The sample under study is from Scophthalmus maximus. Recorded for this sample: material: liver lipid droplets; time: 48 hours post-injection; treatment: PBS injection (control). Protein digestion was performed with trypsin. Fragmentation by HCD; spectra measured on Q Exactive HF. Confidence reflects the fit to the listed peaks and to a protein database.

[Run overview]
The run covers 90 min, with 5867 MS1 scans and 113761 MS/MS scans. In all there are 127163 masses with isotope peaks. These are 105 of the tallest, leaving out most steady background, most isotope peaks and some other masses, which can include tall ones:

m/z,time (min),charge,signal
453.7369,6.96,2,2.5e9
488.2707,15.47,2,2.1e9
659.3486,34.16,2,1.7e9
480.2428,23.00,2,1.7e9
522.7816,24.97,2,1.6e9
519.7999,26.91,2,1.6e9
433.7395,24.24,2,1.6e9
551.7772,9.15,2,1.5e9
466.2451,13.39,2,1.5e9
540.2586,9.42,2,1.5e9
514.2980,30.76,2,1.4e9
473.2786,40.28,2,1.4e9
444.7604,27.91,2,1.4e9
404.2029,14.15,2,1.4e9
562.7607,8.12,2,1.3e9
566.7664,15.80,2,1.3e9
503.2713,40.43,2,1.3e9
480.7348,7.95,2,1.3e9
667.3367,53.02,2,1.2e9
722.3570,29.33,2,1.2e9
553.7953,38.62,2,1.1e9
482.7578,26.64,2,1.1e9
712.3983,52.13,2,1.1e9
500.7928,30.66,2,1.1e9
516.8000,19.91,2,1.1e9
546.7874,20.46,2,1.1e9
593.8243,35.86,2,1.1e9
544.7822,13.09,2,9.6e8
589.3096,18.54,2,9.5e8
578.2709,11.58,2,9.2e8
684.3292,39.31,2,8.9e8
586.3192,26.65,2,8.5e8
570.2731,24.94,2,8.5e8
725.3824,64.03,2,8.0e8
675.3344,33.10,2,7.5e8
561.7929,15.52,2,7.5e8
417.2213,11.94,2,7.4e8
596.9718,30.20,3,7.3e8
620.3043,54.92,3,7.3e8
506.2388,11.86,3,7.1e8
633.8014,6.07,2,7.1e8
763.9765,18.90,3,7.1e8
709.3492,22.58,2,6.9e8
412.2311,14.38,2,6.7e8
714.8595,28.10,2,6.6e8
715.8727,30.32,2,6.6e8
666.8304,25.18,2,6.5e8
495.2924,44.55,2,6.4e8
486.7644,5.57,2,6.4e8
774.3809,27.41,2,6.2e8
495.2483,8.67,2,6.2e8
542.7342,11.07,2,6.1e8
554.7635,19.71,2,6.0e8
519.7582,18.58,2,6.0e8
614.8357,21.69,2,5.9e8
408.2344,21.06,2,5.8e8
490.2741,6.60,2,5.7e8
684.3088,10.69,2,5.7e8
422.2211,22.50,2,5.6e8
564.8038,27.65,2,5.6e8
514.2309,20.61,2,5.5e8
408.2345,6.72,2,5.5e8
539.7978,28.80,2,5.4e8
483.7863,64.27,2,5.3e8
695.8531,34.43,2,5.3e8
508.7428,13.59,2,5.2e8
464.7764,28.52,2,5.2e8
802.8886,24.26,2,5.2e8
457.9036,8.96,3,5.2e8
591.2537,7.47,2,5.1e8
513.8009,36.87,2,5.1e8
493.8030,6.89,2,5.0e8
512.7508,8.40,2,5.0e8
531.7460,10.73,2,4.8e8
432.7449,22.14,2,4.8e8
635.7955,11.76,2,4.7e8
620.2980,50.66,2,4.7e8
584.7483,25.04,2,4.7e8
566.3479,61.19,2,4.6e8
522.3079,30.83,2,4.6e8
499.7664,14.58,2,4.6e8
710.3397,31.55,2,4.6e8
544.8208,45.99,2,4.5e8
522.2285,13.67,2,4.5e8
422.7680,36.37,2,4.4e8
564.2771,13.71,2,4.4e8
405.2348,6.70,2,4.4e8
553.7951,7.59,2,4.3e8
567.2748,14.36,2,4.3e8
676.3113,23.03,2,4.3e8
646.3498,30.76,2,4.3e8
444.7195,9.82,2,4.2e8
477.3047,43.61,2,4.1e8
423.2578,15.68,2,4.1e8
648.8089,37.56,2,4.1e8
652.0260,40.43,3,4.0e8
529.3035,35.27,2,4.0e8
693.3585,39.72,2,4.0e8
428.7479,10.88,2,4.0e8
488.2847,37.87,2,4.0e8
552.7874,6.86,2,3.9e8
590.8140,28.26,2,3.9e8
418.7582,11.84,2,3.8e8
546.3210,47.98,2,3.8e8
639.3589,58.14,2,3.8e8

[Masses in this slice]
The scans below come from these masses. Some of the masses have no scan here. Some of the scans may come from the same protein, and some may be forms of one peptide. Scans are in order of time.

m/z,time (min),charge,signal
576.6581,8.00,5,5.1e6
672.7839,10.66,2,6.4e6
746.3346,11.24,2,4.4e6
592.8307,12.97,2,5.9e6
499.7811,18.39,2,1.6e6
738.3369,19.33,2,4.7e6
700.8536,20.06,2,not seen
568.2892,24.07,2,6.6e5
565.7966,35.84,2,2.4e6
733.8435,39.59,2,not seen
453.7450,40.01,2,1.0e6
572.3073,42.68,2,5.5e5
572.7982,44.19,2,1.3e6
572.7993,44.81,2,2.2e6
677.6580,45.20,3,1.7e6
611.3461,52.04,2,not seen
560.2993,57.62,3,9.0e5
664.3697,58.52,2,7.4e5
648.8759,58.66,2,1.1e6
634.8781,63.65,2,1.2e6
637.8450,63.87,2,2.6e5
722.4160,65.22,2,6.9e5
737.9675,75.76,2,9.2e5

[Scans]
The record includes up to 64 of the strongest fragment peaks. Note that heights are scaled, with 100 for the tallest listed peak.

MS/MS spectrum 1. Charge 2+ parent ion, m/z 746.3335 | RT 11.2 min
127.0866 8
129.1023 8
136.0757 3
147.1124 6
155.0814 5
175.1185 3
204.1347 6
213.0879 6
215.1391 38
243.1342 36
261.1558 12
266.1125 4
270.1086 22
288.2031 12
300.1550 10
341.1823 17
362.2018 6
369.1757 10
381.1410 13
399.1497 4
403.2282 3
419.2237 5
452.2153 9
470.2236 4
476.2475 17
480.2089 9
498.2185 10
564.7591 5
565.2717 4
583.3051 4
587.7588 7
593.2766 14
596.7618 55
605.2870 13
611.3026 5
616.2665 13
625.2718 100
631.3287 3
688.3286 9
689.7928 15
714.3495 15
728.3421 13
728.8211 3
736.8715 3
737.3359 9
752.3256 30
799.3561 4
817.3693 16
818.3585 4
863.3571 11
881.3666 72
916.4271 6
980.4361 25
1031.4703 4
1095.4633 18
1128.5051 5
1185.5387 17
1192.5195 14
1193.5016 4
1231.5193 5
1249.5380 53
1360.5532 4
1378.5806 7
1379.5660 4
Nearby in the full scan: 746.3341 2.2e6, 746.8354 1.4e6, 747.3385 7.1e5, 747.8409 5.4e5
Peak assignments: 147.1124 (y1) | 204.1347 (y2) | 261.1558 (y3) | 362.2018 (y4) | 419.2237 (y5) | 476.2475 (y6) | 605.2870 (y7) | 752.3256 (y8) | 881.3666 (y9) | 980.4361 (y10) | 1095.4633 (y11) | 1192.5195 (y12) | 596.7618 (y12++) | 1249.5380 (y13) | 625.2718 (y13++) | 1378.5806 (y14) | 689.7928 (y14++) | 243.1342 (b2) | 300.1550 (b3) | 611.3026 (b6) | 1231.5193 (b12) | 129.1023 (y1-H2O) | 688.3286 (y8-CH4SO) | 817.3693 (y9-CH4SO) | 863.3571 (y9-H2O) | 1031.4703 (y11-CH4SO) | 564.7591 (y12-CH4SO++) | 587.7588 (y12-H2O++) | 1185.5387 (y13-CH4SO) | 593.2766 (y13-CH4SO++) | 616.2665 (y13-H2O++) | 215.1391 (a2) | 583.3051 (a6) | 737.3359 (prec-H2O++) | 127.0866 (internal-GP-CO) | 155.0814 (internal-GP) | 213.0879 (internal-PD) | 270.1086 (internal-GPD) | 369.1757 (internal-GPDV) | 399.1497 (internal-EGPD)
Sequence: IEGPDVEM(ox)EGGTGGK 0.99
Protein: DUF4097 domain-containing protein (F2P81_016932, A0A6A4SGA5)

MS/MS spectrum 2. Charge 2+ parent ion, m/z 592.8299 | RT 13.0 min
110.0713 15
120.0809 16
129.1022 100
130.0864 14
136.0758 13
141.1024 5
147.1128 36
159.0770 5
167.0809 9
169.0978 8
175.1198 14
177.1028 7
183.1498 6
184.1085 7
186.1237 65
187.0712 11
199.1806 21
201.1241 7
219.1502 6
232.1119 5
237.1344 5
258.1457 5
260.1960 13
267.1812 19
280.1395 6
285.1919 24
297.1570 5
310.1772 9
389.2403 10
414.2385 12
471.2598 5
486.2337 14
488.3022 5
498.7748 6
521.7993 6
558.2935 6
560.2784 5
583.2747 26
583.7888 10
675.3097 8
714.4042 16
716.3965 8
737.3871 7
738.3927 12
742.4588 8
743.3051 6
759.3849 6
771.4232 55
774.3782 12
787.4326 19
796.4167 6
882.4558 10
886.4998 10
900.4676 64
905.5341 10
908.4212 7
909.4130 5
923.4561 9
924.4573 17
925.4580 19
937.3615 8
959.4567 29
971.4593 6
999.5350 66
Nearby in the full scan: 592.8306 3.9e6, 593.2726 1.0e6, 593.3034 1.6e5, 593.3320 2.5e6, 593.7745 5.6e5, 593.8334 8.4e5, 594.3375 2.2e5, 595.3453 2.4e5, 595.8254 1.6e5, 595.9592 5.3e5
Peak assignments: 147.1128 (y1) | 260.1960 (y2) | 389.2403 (y3) | 488.3022 (y4) | 714.4042 (y6) | 771.4232 (y7) | 900.4676 (y8) | 999.5350 (y9) | 186.1237 (b2) | 285.1919 (b3) | 414.2385 (b4) | 471.2598 (b5) | 796.4167 (b8) | 925.4580 (b9) | 129.1022 (y1-H2O) | 130.0864 (y1-NH3) | 882.4558 (y8-H2O) | 169.0978 (b2-NH3) | 267.1812 (b3-H2O) | 159.0770 (internal-EG-CO) | 187.0712 (internal-EG)
Sequence: GKVEGPEVELK 0.99
Protein: DUF4097 domain-containing protein (F2P81_016932, A0A6A4SGA5)

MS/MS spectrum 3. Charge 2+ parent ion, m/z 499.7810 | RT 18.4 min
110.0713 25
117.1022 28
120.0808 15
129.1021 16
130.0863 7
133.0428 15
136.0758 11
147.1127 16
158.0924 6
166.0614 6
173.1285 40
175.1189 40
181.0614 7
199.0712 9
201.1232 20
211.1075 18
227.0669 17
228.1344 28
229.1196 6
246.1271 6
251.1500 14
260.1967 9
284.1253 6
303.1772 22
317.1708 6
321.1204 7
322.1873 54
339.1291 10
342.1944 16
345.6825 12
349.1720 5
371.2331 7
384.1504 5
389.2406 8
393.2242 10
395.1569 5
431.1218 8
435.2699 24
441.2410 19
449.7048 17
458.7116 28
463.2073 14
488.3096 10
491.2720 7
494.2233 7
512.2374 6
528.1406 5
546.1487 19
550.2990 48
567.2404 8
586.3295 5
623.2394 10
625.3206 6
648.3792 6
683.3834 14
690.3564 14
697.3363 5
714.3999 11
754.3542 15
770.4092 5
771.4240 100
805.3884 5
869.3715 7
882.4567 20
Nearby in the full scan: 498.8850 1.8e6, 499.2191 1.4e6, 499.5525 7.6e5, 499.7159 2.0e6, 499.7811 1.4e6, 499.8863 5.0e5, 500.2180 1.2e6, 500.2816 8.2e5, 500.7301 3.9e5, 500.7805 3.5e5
Peak assignments: 147.1127 (y1) | 260.1967 (y2) | 389.2406 (y3) | 488.3096 (y4) | 714.3999 (y6) | 771.4240 (y7) | 228.1344 (b2) | 129.1021 (y1-H2O) | 130.0863 (y1-NH3) | 371.2331 (y3-H2O) | 882.4567 (y8-NH3) | 441.2410 (y8-H2O++) | 211.1075 (b2-NH3) | 494.2233 (b5-NH3) | 284.1253 (internal-GPE)
Sequence: VQGPEVELK 0.99
Protein: DUF4097 domain-containing protein (F2P81_016932, A0A6A4SGA5)

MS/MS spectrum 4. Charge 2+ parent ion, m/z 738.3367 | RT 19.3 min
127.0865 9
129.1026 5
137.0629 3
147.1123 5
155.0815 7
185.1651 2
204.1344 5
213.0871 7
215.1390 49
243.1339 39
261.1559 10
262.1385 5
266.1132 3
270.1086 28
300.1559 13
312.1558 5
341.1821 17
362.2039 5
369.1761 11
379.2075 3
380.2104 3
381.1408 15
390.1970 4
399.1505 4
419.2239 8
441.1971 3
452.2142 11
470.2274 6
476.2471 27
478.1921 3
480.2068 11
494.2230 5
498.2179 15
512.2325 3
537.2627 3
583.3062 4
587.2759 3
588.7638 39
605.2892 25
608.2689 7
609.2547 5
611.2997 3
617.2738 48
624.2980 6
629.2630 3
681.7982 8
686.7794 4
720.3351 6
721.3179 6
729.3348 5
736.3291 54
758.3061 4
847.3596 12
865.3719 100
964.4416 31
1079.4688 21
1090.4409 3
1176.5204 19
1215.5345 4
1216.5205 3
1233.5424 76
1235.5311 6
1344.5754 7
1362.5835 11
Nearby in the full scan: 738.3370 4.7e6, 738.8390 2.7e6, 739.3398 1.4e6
Compared with scan 1, this peptide measures about 15.99 Da lighter. The peaks in common include scan 1's b6, y1, y2, y3, y4, y5, y6 and y7. Shifted by that mass: scan 1's y8 to 736.3291, y9 to 865.3719, y10 to 964.4416, y11 to 1079.4688, y12 to 1176.5204.
Peak assignments: 147.1123 (y1) | 204.1344 (y2) | 261.1559 (y3) | 362.2039 (y4) | 419.2239 (y5) | 476.2471 (y6) | 605.2892 (y7) | 736.3291 (y8) | 865.3719 (y9) | 964.4416 (y10) | 1079.4688 (y11) | 1176.5204 (y12) | 588.7638 (y12++) | 1233.5424 (y13) | 617.2738 (y13++) | 1362.5835 (y14) | 681.7982 (y14++) | 243.1339 (b2) | 300.1559 (b3) | 512.2325 (b5) | 611.2997 (b6) | 129.1026 (y1-H2O) | 587.2759 (y7-H2O) | 847.3596 (y9-H2O) | 1216.5205 (y13-NH3) | 608.2689 (y13-H2O++) | 1344.5754 (y14-H2O) | 494.2230 (b5-H2O) | 215.1390 (a2) | 583.3062 (a6) | 729.3348 (prec-H2O++) | 127.0865 (internal-GP-CO) | 155.0815 (internal-GP) | 213.0871 (internal-PD) | 270.1086 (internal-GPD) | 312.1558 (internal-PDV) | 369.1761 (internal-GPDV) | 399.1505 (internal-EGPD) | 441.1971 (internal-PDVE)
Sequence: IEGPDVEMEGGTGGK 0.99
Protein: DUF4097 domain-containing protein (F2P81_016932, A0A6A4SGA5)

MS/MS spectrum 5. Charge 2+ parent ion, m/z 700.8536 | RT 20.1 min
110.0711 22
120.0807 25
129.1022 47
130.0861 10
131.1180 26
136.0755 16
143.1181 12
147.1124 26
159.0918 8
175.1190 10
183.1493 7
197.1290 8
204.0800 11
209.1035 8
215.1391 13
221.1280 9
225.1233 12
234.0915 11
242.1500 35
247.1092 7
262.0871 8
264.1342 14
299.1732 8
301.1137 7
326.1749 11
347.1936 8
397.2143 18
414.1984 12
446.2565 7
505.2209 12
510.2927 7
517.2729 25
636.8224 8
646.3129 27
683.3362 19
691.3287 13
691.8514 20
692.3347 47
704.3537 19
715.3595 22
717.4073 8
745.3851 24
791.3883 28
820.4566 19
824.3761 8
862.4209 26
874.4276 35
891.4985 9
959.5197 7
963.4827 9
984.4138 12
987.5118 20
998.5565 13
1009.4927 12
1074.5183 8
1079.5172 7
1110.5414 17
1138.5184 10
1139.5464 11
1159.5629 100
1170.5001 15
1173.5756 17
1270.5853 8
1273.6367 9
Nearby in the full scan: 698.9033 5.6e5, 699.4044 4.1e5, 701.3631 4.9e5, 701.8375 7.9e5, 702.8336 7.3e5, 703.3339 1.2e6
Peak assignments: 175.1190 (y1) | 517.2729 (y5) | 646.3129 (y6) | 745.3851 (y7) | 874.4276 (y8) | 987.5118 (y9) | 1159.5629 (y11) | 242.1500 (b2) | 299.1732 (b3) | 414.1984 (b4) | 1270.5853 (y12-NH3) | 225.1233 (b2-NH3) | 691.8514 (prec-H2O++) | 692.3347 (prec-NH3++) | 301.1137 (internal-QGD)
Sequence: LQGDIEVEGPSTR 0.99
Protein: DUF4097 domain-containing protein (F2P81_016932, A0A6A4SGA5)
Likely interfering peptide: QYTFASGSADNIK, charge 2, m/z 701.33; its peaks: 147.1124 (y1) | 704.3537 (y7) | 791.3883 (y8) | 1009.4927 (y10) | 1110.5414 (y11)

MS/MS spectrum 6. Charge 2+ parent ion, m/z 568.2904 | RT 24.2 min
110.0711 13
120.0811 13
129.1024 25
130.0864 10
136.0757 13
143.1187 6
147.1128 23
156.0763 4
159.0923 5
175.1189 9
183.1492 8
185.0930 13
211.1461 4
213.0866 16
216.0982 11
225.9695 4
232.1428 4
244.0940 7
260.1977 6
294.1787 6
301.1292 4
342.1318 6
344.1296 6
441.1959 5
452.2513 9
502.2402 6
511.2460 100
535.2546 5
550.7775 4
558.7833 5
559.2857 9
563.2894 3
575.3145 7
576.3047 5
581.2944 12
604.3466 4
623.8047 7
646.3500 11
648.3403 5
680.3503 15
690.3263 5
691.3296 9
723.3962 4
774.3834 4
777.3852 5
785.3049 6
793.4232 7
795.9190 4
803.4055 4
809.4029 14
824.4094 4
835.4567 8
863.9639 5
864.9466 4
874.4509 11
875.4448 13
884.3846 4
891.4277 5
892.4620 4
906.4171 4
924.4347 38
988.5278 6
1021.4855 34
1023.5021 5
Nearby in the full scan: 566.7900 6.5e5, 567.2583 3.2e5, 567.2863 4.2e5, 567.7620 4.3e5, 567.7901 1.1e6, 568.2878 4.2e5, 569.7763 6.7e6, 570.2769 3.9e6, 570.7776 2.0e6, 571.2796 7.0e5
Peak assignments: 147.1128 (y1) | 294.1787 (y2) | 452.2513 (y4) | 581.2944 (y5) | 809.4029 (y7) | 924.4347 (y8) | 1021.4855 (y9) | 511.2460 (y9++) | 211.1461 (b2) | 129.1024 (y1-H2O) | 130.0864 (y1-NH3) | 563.2894 (y5-H2O) | 906.4171 (y8-H2O) | 502.2402 (y9-H2O++) | 183.1492 (a2) | 558.7833 (prec-H2O++) | 185.0930 (internal-PD-CO) | 213.0866 (internal-PD) | 342.1318 (internal-PDE) | 441.1959 (internal-PDEV) | 120.0811 (immonium F) | 559.2857 (prec-H2O++ 13C)
Sequence: IPDEVEGTFK with an M+1 precursor 0.99
Protein: DUF4097 domain-containing protein (F2P81_016932, A0A6A4SGA5)

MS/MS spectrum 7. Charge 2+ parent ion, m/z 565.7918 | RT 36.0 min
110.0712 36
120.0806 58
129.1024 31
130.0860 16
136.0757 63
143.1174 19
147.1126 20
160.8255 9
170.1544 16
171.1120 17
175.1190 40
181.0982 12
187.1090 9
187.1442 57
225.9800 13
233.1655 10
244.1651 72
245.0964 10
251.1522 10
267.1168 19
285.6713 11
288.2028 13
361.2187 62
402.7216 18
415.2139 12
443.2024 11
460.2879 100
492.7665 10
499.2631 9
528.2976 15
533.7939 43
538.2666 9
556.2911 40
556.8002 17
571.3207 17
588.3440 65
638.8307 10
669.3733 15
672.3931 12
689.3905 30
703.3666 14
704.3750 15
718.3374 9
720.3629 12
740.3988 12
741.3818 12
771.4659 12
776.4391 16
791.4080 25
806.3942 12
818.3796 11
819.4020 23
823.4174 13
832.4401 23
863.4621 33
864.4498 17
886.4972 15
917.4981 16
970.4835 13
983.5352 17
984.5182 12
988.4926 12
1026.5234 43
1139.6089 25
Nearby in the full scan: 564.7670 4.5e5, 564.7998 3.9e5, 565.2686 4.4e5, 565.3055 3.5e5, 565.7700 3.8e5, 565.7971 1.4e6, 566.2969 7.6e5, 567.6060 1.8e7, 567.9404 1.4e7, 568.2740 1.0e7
Peak assignments: 147.1126 (y1) | 244.1651 (y2) | 672.3931 (y6) | 771.4659 (y7) | 886.4972 (y8) | 983.5352 (y9) | 245.0964 (b2) | 129.1024 (y1-H2O) | 130.0860 (y1-NH3) | 181.0982 (b2-CH4SO) | 823.4174 (b8-CH4SO) | 533.7939 (prec-CH4SO++)
Sequence: M(ox)PDVDISLPK 0.90
Protein: DUF4097 domain-containing protein (F2P81_016932, A0A6A4SGA5)

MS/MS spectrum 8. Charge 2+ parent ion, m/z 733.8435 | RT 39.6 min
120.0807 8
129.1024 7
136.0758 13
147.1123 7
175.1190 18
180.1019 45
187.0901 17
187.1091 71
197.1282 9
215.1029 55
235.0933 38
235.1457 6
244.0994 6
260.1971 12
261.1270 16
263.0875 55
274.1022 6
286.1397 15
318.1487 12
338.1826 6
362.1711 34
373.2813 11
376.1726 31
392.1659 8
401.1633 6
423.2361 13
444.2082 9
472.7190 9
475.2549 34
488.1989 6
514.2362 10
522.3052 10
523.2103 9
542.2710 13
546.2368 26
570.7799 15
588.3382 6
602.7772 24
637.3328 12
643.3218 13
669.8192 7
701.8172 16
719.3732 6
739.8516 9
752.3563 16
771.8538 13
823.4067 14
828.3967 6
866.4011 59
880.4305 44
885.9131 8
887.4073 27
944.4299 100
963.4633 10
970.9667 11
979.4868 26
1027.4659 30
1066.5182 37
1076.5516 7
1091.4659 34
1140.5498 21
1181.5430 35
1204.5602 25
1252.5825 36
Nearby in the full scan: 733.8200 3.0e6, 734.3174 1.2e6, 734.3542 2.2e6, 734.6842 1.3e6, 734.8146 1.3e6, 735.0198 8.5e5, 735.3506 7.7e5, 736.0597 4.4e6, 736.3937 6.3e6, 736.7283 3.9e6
Peak assignments: 175.1190 (y1) | 423.2361 (y3) | 522.3052 (y4) | 637.3328 (y5) | 752.3563 (y6) | 866.4011 (y7) | 979.4868 (y8) | 1066.5182 (y9) | 1181.5430 (y10) | 1252.5825 (y11) | 215.1029 (b2) | 286.1397 (b3) | 401.1633 (b4) | 488.1989 (b5) | 187.1091 (a2) | 274.1022 (internal-ADS) | 120.0807 (immonium F)
Sequence: DVADSLNDDVTFR 0.99
Protein: Putative bcl-2-like protein 15 (SMAX5B_014290, A0A2U9BH77)
Likely interfering peptide: MMLM(ox)GPM(ox)TGFYR, charge 2, m/z 733.82; its peaks: 263.0875 (b2) | 338.1826 (y2) | 376.1726 (b3) | 523.2103 (b4) | 542.2710 (y4) | 643.3218 (y5) | 887.4073 (y7) | 944.4299 (y8) | 1091.4659 (y9)

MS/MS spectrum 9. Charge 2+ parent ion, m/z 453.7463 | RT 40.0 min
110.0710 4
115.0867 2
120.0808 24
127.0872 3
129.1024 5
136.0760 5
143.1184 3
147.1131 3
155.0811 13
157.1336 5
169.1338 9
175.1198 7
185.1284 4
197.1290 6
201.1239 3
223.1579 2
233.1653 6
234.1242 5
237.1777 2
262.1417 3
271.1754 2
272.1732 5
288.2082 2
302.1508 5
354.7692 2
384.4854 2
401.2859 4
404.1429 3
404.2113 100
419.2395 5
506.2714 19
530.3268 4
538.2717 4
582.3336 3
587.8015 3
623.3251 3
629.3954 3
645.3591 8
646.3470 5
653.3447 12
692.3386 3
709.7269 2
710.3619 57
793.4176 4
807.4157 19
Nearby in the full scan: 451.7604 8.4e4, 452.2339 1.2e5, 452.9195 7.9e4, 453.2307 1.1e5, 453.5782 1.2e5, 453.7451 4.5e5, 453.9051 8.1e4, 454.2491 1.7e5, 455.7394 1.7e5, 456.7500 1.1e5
Peak assignments: 175.1198 (y1) | 272.1732 (y2) | 419.2395 (y3) | 506.2714 (y4) | 653.3447 (y5) | 710.3619 (y6) | 807.4157 (y7) | 404.2113 (y7++) | 197.1290 (b2) | 169.1338 (a2) | 127.0872 (internal-PG-CO) | 155.0811 (internal-PG) | 302.1508 (internal-PGF) | 120.0808 (immonium F)
Sequence: VPGFSFPR 0.99
Protein: DUF4097 domain-containing protein (F2P81_016932, A0A6A4SGA5)

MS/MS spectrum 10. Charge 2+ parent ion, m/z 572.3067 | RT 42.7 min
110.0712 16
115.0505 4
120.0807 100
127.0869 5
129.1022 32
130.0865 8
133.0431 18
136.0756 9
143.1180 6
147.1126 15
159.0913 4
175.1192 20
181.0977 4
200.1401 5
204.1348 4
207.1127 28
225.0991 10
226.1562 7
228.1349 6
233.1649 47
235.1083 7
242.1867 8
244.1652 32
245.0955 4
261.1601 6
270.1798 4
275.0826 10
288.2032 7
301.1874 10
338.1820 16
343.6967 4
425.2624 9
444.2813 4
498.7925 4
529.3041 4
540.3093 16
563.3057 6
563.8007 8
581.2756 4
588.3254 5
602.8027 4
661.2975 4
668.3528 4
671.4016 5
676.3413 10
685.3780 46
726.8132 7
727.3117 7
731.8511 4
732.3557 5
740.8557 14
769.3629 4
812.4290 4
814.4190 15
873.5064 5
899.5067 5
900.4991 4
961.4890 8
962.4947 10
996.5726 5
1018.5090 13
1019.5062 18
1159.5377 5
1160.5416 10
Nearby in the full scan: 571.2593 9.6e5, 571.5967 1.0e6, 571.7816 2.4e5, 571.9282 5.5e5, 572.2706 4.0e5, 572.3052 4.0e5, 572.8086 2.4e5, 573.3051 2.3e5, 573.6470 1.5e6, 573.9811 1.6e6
Peak assignments: 147.1126 (y1) | 244.1652 (y2) | 444.2813 (y4) | 671.4016 (y6) | 996.5726 (y9) | 498.7925 (y9++) | 245.0955 (b2) | 129.1022 (y1-H2O) | 130.0865 (y1-NH3) | 226.1562 (y2-H2O) | 270.1798 (y5-H2O++) | 181.0977 (b2-CH4SO) | 540.3093 (prec-CH4SO++) | 563.3057 (prec-H2O++)
Sequence: M(ox)PDLNISLPK 0.45; alternatively M(ox)PDINISLPK 0.45
These differ only by I and L, which have the same mass.
Protein: DUF4097 domain-containing protein (F2P81_016932, A0A6A4SGA5)

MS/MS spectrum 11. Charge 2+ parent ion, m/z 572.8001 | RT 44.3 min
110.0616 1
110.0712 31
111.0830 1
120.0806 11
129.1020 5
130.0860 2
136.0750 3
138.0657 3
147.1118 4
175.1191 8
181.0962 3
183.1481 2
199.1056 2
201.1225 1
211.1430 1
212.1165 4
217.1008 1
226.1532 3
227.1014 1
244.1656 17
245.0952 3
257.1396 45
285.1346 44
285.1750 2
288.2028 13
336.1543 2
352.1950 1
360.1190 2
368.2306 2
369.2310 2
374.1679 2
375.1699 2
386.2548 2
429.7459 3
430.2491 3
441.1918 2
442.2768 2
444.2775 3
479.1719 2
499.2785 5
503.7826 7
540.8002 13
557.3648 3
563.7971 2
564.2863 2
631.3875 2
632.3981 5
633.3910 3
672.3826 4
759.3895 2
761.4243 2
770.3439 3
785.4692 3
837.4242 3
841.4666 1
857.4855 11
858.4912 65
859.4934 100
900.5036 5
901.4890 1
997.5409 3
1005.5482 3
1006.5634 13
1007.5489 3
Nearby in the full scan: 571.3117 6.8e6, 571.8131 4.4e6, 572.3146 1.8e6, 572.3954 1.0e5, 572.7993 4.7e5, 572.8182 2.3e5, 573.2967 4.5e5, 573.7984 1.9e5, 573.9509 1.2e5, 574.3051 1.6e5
Peak assignments: 147.1118 (y1) | 244.1656 (y2) | 444.2775 (y4) | 557.3648 (y5) | 672.3826 (y6) | 785.4692 (y7) | 900.5036 (y8) | 997.5409 (y9) | 499.2785 (y9++) | 245.0952 (b2) | 360.1190 (b3) | 129.1020 (y1-H2O) | 130.0860 (y1-NH3) | 226.1532 (y2-H2O) | 181.0962 (b2-CH4SO) | 770.3439 (b7-H2O) | 837.4242 (b8-CH4SO) | 217.1008 (a2) | 540.8002 (prec-CH4SO++) | 563.7971 (prec-H2O++) | 564.2863 (prec-NH3++)
Sequence: M(ox)PDIDISLPK 0.35; alternatively M(ox)PDLDISLPK 0.35; alternatively M(ox)PDIDLSLPK 0.15
These differ only by I and L, which have the same mass.
Protein: DUF4097 domain-containing protein (F2P81_016932, A0A6A4SGA5)

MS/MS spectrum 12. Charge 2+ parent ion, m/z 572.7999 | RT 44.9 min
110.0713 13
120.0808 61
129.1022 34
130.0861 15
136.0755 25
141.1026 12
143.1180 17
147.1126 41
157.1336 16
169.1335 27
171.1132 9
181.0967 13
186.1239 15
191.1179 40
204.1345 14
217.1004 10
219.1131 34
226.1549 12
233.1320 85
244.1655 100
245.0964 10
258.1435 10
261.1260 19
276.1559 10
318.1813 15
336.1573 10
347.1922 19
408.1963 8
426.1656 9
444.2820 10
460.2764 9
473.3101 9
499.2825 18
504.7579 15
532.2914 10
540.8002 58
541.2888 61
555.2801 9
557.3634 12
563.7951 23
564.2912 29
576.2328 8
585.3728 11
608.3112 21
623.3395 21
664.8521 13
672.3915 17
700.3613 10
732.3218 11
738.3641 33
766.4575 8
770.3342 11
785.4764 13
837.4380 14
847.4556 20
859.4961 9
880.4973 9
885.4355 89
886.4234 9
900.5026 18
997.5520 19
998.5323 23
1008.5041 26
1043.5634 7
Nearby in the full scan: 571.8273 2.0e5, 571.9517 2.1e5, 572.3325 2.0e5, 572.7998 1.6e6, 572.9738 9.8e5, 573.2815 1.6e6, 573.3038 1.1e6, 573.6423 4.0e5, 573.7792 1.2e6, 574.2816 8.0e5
Peak assignments: 147.1126 (y1) | 244.1655 (y2) | 444.2820 (y4) | 557.3634 (y5) | 672.3915 (y6) | 785.4764 (y7) | 900.5026 (y8) | 997.5520 (y9) | 499.2825 (y9++) | 245.0964 (b2) | 129.1022 (y1-H2O) | 130.0861 (y1-NH3) | 226.1549 (y2-H2O) | 181.0967 (b2-CH4SO) | 770.3342 (b7-H2O) | 837.4380 (b8-CH4SO) | 217.1004 (a2) | 540.8002 (prec-CH4SO++) | 563.7951 (prec-H2O++) | 564.2912 (prec-NH3++)
Sequence: M(ox)PDIDISLPK 0.40; alternatively M(ox)PDLDISLPK 0.40; alternatively M(ox)PDIDLSLPK 0.20
These differ only by I and L, which have the same mass.
Protein: DUF4097 domain-containing protein (F2P81_016932, A0A6A4SGA5)
Likely interfering peptide: M(ox)LFDYLAEK, charge 2, m/z 573.28; its peaks: 261.1260 (b2) | 276.1559 (y2) | 347.1922 (y3) | 408.1963 (b3) | 460.2764 (y4) | 623.3395 (y5) | 738.3641 (y6) | 885.4355 (y7)

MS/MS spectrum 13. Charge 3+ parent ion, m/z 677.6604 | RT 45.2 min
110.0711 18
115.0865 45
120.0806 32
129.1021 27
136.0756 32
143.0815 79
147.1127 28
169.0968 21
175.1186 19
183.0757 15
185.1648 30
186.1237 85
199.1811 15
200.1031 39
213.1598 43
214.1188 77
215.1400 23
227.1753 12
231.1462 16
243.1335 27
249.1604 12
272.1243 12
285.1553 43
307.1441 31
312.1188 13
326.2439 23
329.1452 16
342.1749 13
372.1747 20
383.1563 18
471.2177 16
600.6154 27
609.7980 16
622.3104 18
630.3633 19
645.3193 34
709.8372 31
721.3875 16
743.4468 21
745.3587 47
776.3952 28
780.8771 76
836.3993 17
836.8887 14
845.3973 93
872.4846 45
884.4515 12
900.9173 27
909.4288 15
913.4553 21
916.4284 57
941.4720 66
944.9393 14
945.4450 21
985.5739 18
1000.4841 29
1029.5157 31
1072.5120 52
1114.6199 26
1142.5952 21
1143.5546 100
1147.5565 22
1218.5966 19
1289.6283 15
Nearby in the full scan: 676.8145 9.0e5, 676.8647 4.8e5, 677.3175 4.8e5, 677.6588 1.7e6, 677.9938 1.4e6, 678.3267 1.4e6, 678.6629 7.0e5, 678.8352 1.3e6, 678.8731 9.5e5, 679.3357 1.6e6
Peak assignments: 147.1127 (y1) | 307.1441 (y2) | 776.3952 (y7) | 913.4553 (y8) | 1000.4841 (y9) | 1147.5565 (y10) | 1218.5966 (y11) | 609.7980 (y11++) | 1289.6283 (y12) | 645.3193 (y12++) | 709.8372 (y13++) | 745.3587 (y14++) | 780.8771 (y15++) | 845.3973 (y16++) | 909.4288 (y17++) | 944.9393 (y18++) | 143.0815 (b2) | 214.1188 (b3) | 342.1749 (b4) | 471.2177 (b5) | 129.1021 (y1-H2O) | 836.3993 (y16-H2O++) | 836.8887 (y16-NH3++) | 900.9173 (y17-NH3++) | 115.0865 (a2) | 186.1237 (a3) | 200.1031 (internal-AQ) | 272.1243 (internal-EAA) | 329.1452 (internal-AQE) | 110.0711 (immonium H) | 120.0806 (immonium F) | 945.4450 (y18++ 13C)
Sequence: AAAQEAAEAAFSHGVEALC(cam)K 0.99
Protein: Putative bcl-2-like protein 15 (SMAX5B_014290, A0A2U9BH77)

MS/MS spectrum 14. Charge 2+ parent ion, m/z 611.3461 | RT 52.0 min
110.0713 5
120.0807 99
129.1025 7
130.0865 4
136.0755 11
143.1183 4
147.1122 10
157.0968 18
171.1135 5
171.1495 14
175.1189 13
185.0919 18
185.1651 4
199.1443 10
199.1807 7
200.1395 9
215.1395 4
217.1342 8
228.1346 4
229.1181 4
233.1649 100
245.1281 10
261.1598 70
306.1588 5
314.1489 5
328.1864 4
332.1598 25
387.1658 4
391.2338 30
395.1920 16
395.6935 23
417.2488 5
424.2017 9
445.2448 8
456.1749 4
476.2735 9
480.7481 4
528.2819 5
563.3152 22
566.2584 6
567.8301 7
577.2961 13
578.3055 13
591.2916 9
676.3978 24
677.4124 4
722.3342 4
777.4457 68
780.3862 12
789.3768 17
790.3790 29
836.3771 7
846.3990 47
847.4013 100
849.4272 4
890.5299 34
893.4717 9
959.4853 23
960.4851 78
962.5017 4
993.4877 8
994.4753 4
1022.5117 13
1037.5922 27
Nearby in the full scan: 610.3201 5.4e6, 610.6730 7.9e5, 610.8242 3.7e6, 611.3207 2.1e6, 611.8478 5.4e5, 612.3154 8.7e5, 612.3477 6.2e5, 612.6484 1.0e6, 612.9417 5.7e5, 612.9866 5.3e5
Peak assignments: nothing assigned
Sequence: not identified

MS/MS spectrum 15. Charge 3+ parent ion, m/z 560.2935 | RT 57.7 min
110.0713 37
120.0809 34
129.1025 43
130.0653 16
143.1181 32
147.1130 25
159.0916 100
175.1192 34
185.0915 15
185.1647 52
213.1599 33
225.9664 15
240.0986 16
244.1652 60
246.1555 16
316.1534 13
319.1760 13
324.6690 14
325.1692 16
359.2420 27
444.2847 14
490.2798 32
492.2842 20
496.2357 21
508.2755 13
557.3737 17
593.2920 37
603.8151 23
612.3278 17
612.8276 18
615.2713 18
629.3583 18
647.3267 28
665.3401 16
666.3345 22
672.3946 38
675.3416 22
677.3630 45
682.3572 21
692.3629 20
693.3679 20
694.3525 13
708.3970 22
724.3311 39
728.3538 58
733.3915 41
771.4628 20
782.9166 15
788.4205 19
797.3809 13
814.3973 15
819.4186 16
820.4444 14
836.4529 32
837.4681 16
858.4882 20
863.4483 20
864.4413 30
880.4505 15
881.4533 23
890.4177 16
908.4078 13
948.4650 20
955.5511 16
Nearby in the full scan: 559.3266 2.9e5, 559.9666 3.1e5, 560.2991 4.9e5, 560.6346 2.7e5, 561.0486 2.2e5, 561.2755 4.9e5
Peak assignments: 147.1130 (y1) | 244.1652 (y2) | 444.2847 (y4) | 557.3737 (y5) | 672.3946 (y6) | 771.4628 (y7) | 858.4882 (y8) | 955.5511 (y9) | 593.2920 (b5) | 724.3311 (b6) | 908.4078 (b8) | 129.1025 (y1-H2O) | 890.4177 (b8-H2O) | 316.1534 (internal-DIS) | 496.2357 (internal-HLNM) | 110.0713 (immonium H)
Sequence: MPHLNMPSVDISLPK 0.99
Protein: DUF4097 domain-containing protein (F2P81_016932, A0A6A4SGA5)

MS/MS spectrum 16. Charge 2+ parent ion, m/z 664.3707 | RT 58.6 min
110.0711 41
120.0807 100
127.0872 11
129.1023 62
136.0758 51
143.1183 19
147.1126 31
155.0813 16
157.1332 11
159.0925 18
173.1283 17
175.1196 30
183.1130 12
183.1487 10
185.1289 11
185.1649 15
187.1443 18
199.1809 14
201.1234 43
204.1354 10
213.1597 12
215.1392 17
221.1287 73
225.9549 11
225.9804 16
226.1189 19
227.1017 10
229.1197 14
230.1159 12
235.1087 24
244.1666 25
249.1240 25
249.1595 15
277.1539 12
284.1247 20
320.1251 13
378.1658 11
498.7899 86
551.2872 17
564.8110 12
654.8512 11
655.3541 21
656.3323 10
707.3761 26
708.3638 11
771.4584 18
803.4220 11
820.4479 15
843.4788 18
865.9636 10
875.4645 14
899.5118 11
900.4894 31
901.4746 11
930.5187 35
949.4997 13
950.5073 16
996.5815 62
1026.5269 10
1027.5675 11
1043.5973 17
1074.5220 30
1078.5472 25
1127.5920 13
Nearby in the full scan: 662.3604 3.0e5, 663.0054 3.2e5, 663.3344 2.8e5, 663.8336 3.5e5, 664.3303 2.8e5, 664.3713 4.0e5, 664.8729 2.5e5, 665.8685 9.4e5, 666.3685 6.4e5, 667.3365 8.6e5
Peak assignments: 147.1126 (y1) | 244.1666 (y2) | 771.4584 (y7) | 899.5118 (y8) | 996.5815 (y9) | 498.7899 (y9++) | 1127.5920 (y10) | 201.1234 (b2) | 656.3323 (b6) | 129.1023 (y1-H2O) | 183.1130 (b2-H2O) | 173.1283 (a2) | 655.3541 (prec-H2O++)
Sequence: ISMPQVDISLPK 0.99
Protein: DUF4097 domain-containing protein (F2P81_016932, A0A6A4SGA5)

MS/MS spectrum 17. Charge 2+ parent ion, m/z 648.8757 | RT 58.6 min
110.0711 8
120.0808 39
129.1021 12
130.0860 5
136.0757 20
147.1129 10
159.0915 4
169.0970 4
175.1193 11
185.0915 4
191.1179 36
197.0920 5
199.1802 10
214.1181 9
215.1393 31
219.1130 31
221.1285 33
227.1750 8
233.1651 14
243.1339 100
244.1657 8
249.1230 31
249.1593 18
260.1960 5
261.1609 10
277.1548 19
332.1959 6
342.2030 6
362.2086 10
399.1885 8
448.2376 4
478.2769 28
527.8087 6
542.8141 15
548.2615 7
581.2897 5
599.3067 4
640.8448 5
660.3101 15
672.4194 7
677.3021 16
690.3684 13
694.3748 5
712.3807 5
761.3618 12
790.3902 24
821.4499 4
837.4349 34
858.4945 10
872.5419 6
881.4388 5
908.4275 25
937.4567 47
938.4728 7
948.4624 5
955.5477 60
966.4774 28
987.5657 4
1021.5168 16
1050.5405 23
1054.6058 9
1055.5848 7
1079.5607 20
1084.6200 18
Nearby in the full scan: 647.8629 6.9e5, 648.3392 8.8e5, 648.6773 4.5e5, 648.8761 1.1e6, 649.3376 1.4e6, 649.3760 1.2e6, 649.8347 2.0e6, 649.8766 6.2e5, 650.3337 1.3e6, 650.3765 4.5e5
Peak assignments: 147.1129 (y1) | 244.1657 (y2) | 858.4945 (y8) | 955.5477 (y9) | 478.2769 (y9++) | 1054.6058 (y10) | 527.8087 (y10++) | 243.1339 (b2) | 342.2030 (b3) | 129.1021 (y1-H2O) | 130.0860 (y1-NH3) | 215.1393 (a2) | 399.1885 (internal-PSVD) | 599.3067 (internal-PSVDIS)
Sequence: IEVPSVDISLPK 0.90
Protein: DUF4097 domain-containing protein (F2P81_016932, A0A6A4SGA5)

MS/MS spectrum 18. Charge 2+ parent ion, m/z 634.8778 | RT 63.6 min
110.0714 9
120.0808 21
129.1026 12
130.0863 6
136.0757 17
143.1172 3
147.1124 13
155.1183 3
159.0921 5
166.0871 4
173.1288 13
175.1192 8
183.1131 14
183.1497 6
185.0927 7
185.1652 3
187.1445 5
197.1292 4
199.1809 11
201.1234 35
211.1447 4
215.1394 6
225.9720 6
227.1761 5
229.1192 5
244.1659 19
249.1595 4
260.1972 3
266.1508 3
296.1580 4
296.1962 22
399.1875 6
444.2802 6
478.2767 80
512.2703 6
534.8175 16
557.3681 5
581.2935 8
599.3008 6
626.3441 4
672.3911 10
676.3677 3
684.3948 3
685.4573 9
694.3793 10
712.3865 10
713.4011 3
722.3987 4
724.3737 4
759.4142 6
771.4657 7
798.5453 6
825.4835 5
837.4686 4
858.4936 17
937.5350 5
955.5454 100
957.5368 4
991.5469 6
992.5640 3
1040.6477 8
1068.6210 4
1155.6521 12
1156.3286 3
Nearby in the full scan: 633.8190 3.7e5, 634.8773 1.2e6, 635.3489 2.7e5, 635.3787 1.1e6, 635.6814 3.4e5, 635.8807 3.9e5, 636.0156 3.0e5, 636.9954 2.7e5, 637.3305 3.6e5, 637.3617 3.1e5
Peak assignments: 147.1124 (y1) | 244.1659 (y2) | 444.2802 (y4) | 557.3681 (y5) | 672.3911 (y6) | 771.4657 (y7) | 858.4936 (y8) | 955.5454 (y9) | 478.2767 (y9++) | 1068.6210 (y10) | 534.8175 (y10++) | 1155.6521 (y11) | 201.1234 (b2) | 712.3865 (b7) | 129.1026 (y1-H2O) | 130.0863 (y1-NH3) | 937.5350 (y9-H2O) | 183.1131 (b2-H2O) | 296.1962 (b3-H2O) | 694.3793 (b7-H2O) | 173.1288 (a2) | 684.3948 (a7) | 183.1497 (internal-LP-CO) | 185.0927 (internal-PS) | 211.1447 (internal-LP) | 229.1192 (internal-DI) | 399.1875 (internal-PSVD) | 512.2703 (internal-PSVDI) | 599.3008 (internal-PSVDIS)
Sequence: ISLPSVDISLPK 0.99
Protein: DUF4097 domain-containing protein (F2P81_016932, A0A6A4SGA5)

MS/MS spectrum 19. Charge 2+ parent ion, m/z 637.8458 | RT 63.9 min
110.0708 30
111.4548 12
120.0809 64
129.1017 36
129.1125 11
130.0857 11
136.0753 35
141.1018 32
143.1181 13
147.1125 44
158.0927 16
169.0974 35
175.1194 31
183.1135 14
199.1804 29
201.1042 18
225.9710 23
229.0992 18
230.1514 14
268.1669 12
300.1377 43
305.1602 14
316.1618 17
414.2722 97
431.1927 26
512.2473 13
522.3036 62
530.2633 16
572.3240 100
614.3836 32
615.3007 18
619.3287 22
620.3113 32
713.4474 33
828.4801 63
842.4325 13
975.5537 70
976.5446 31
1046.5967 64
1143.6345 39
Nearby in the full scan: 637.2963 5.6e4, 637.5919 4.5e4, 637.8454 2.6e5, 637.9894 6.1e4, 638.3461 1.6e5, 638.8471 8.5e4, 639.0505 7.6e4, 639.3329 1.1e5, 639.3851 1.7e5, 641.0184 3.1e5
Peak assignments: 414.2722 (y4) | 614.3836 (y6) | 713.4474 (y7) | 828.4801 (y8) | 975.5537 (y9) | 1046.5967 (y10) | 1143.6345 (y11) | 572.3240 (y11++) | 229.0992 (b2) | 300.1377 (b3) | 201.1042 (a2) | 141.1018 (internal-PA-CO) | 169.0974 (internal-PA) | 268.1669 (internal-LPG) | 431.1927 (internal-PAFD) | 530.2633 (internal-PAFDV) | 120.0809 (immonium F)
Sequence: MPAFDVSLPGKL 0.99
Protein: DUF4097 domain-containing protein (F2P81_016932, A0A6A4SGA5)

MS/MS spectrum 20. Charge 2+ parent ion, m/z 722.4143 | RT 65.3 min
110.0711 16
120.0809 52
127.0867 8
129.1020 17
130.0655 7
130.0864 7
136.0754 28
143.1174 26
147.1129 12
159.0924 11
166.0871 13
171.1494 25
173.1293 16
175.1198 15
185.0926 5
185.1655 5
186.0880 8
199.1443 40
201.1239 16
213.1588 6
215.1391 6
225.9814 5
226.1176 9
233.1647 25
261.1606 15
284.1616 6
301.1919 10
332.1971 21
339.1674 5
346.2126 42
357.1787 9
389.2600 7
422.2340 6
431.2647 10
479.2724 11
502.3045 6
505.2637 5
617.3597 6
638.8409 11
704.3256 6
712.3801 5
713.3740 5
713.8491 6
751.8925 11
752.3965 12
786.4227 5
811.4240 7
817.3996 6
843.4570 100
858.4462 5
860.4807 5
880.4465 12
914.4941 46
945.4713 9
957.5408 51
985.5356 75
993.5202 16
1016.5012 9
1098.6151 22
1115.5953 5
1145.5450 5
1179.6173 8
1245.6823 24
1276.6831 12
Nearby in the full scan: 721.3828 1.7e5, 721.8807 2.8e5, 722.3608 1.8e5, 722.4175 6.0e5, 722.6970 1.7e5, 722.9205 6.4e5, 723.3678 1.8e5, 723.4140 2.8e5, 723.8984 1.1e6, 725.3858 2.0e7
Peak assignments: nothing assigned
Sequence: unidentified

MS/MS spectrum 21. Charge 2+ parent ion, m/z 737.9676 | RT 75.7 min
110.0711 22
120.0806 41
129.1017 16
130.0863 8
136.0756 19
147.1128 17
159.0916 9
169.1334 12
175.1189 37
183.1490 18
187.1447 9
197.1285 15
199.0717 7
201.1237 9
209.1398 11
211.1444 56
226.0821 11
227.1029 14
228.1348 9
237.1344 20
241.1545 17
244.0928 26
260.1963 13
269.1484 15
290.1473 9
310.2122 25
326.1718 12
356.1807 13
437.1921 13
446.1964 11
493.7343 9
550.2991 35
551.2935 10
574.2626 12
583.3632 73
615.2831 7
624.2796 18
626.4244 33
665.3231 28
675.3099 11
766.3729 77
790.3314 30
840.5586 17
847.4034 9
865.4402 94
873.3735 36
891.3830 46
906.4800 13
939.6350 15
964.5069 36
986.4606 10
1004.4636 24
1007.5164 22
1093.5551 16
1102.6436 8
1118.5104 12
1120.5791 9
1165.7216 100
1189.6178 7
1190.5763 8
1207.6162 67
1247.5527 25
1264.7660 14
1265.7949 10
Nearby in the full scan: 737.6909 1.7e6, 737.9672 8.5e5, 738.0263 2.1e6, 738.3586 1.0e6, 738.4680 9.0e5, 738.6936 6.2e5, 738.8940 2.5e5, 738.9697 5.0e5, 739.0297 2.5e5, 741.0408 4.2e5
Peak assignments: 147.1128 (y1) | 260.1963 (y2) | 626.4244 (y6) | 840.5586 (y8) | 939.6350 (y9) | 1165.7216 (y11) | 583.3632 (y11++) | 211.1444 (b2) | 310.2122 (b3) | 1102.6436 (b11) | 129.1017 (y1-H2O) | 130.0863 (y1-NH3) | 183.1490 (a2) | 326.1718 (internal-VPE)
Sequence: IPVPEVTLPGVILK 0.99
Protein: a variant or close relative of DUF4097 domain-containing protein (F2P81_016932, A0A6A4SGA5)
Likely interfering peptide: HVSSYTDTINEVVTDFIDR, charge 3, m/z 737.69; its peaks: 175.1189 (y1) | 237.1344 (b2) | 290.1473 (y2) | 550.2991 (y4) | 574.2626 (b5) | 665.3231 (y5) | 675.3099 (b6) | 766.3729 (y6) | 790.3314 (b7) | 865.4402 (y7) | 891.3830 (b8) | 964.5069 (y8) | 1004.4636 (b9) | 1093.5551 (y9) | 1118.5104 (b10) | 1247.5527 (b11)

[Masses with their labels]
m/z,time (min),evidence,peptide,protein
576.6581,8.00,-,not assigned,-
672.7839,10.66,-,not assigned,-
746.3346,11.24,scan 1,IEGPDVEM(ox)EGGTGGK,DUF4097 domain-containing protein (A0A6A4SGA5)
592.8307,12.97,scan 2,GKVEGPEVELK,DUF4097 domain-containing protein (A0A6A4SGA5)
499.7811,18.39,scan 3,VQGPEVELK,DUF4097 domain-containing protein (A0A6A4SGA5)
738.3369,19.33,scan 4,IEGPDVEMEGGTGGK,DUF4097 domain-containing protein (A0A6A4SGA5)
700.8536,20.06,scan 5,LQGDIEVEGPSTR,DUF4097 domain-containing protein (A0A6A4SGA5)
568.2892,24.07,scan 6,IPDEVEGTFK with an M+1 precursor,DUF4097 domain-containing protein (A0A6A4SGA5)
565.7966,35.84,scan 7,M(ox)PDVDISLPK,DUF4097 domain-containing protein (A0A6A4SGA5)
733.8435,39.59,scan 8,DVADSLNDDVTFR,Putative bcl-2-like protein 15 (A0A2U9BH77)
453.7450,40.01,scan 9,VPGFSFPR,DUF4097 domain-containing protein (A0A6A4SGA5)
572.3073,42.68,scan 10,M(ox)PDLNISLPK (I or L uncertain),DUF4097 domain-containing protein (A0A6A4SGA5)
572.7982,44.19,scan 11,M(ox)PDIDISLPK (I or L uncertain),DUF4097 domain-containing protein (A0A6A4SGA5)
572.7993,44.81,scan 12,M(ox)PDIDISLPK (I or L uncertain),DUF4097 domain-containing protein (A0A6A4SGA5)
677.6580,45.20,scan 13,AAAQEAAEAAFSHGVEALC(cam)K,Putative bcl-2-like protein 15 (A0A2U9BH77)
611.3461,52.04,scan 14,not assigned,-
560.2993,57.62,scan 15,MPHLNMPSVDISLPK,DUF4097 domain-containing protein (A0A6A4SGA5)
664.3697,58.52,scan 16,ISMPQVDISLPK,DUF4097 domain-containing protein (A0A6A4SGA5)
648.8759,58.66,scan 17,IEVPSVDISLPK,DUF4097 domain-containing protein (A0A6A4SGA5)
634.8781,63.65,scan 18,ISLPSVDISLPK,DUF4097 domain-containing protein (A0A6A4SGA5)
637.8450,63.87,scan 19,MPAFDVSLPGKL,DUF4097 domain-containing protein (A0A6A4SGA5)
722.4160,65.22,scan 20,not assigned,-
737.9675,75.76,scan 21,IPVPEVTLPGVILK,a variant or close relative of DUF4097 domain-containing protein (A0A6A4SGA5)

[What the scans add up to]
- Scans 1, 2, 3, 4, 5, 6, 7, 9, 10, 11, 12, 15, 16, 17, 18, 19 and 21: 15 peptides of DUF4097 domain-containing protein (F2P81_016932, A0A6A4SGA5) or of its close relatives.
- Scans 8 and 13: 2 peptides of Putative bcl-2-like protein 15 (SMAX5B_014290, A0A2U9BH77). These scans cover residues 56-68 and 77-96 of its 163 residues.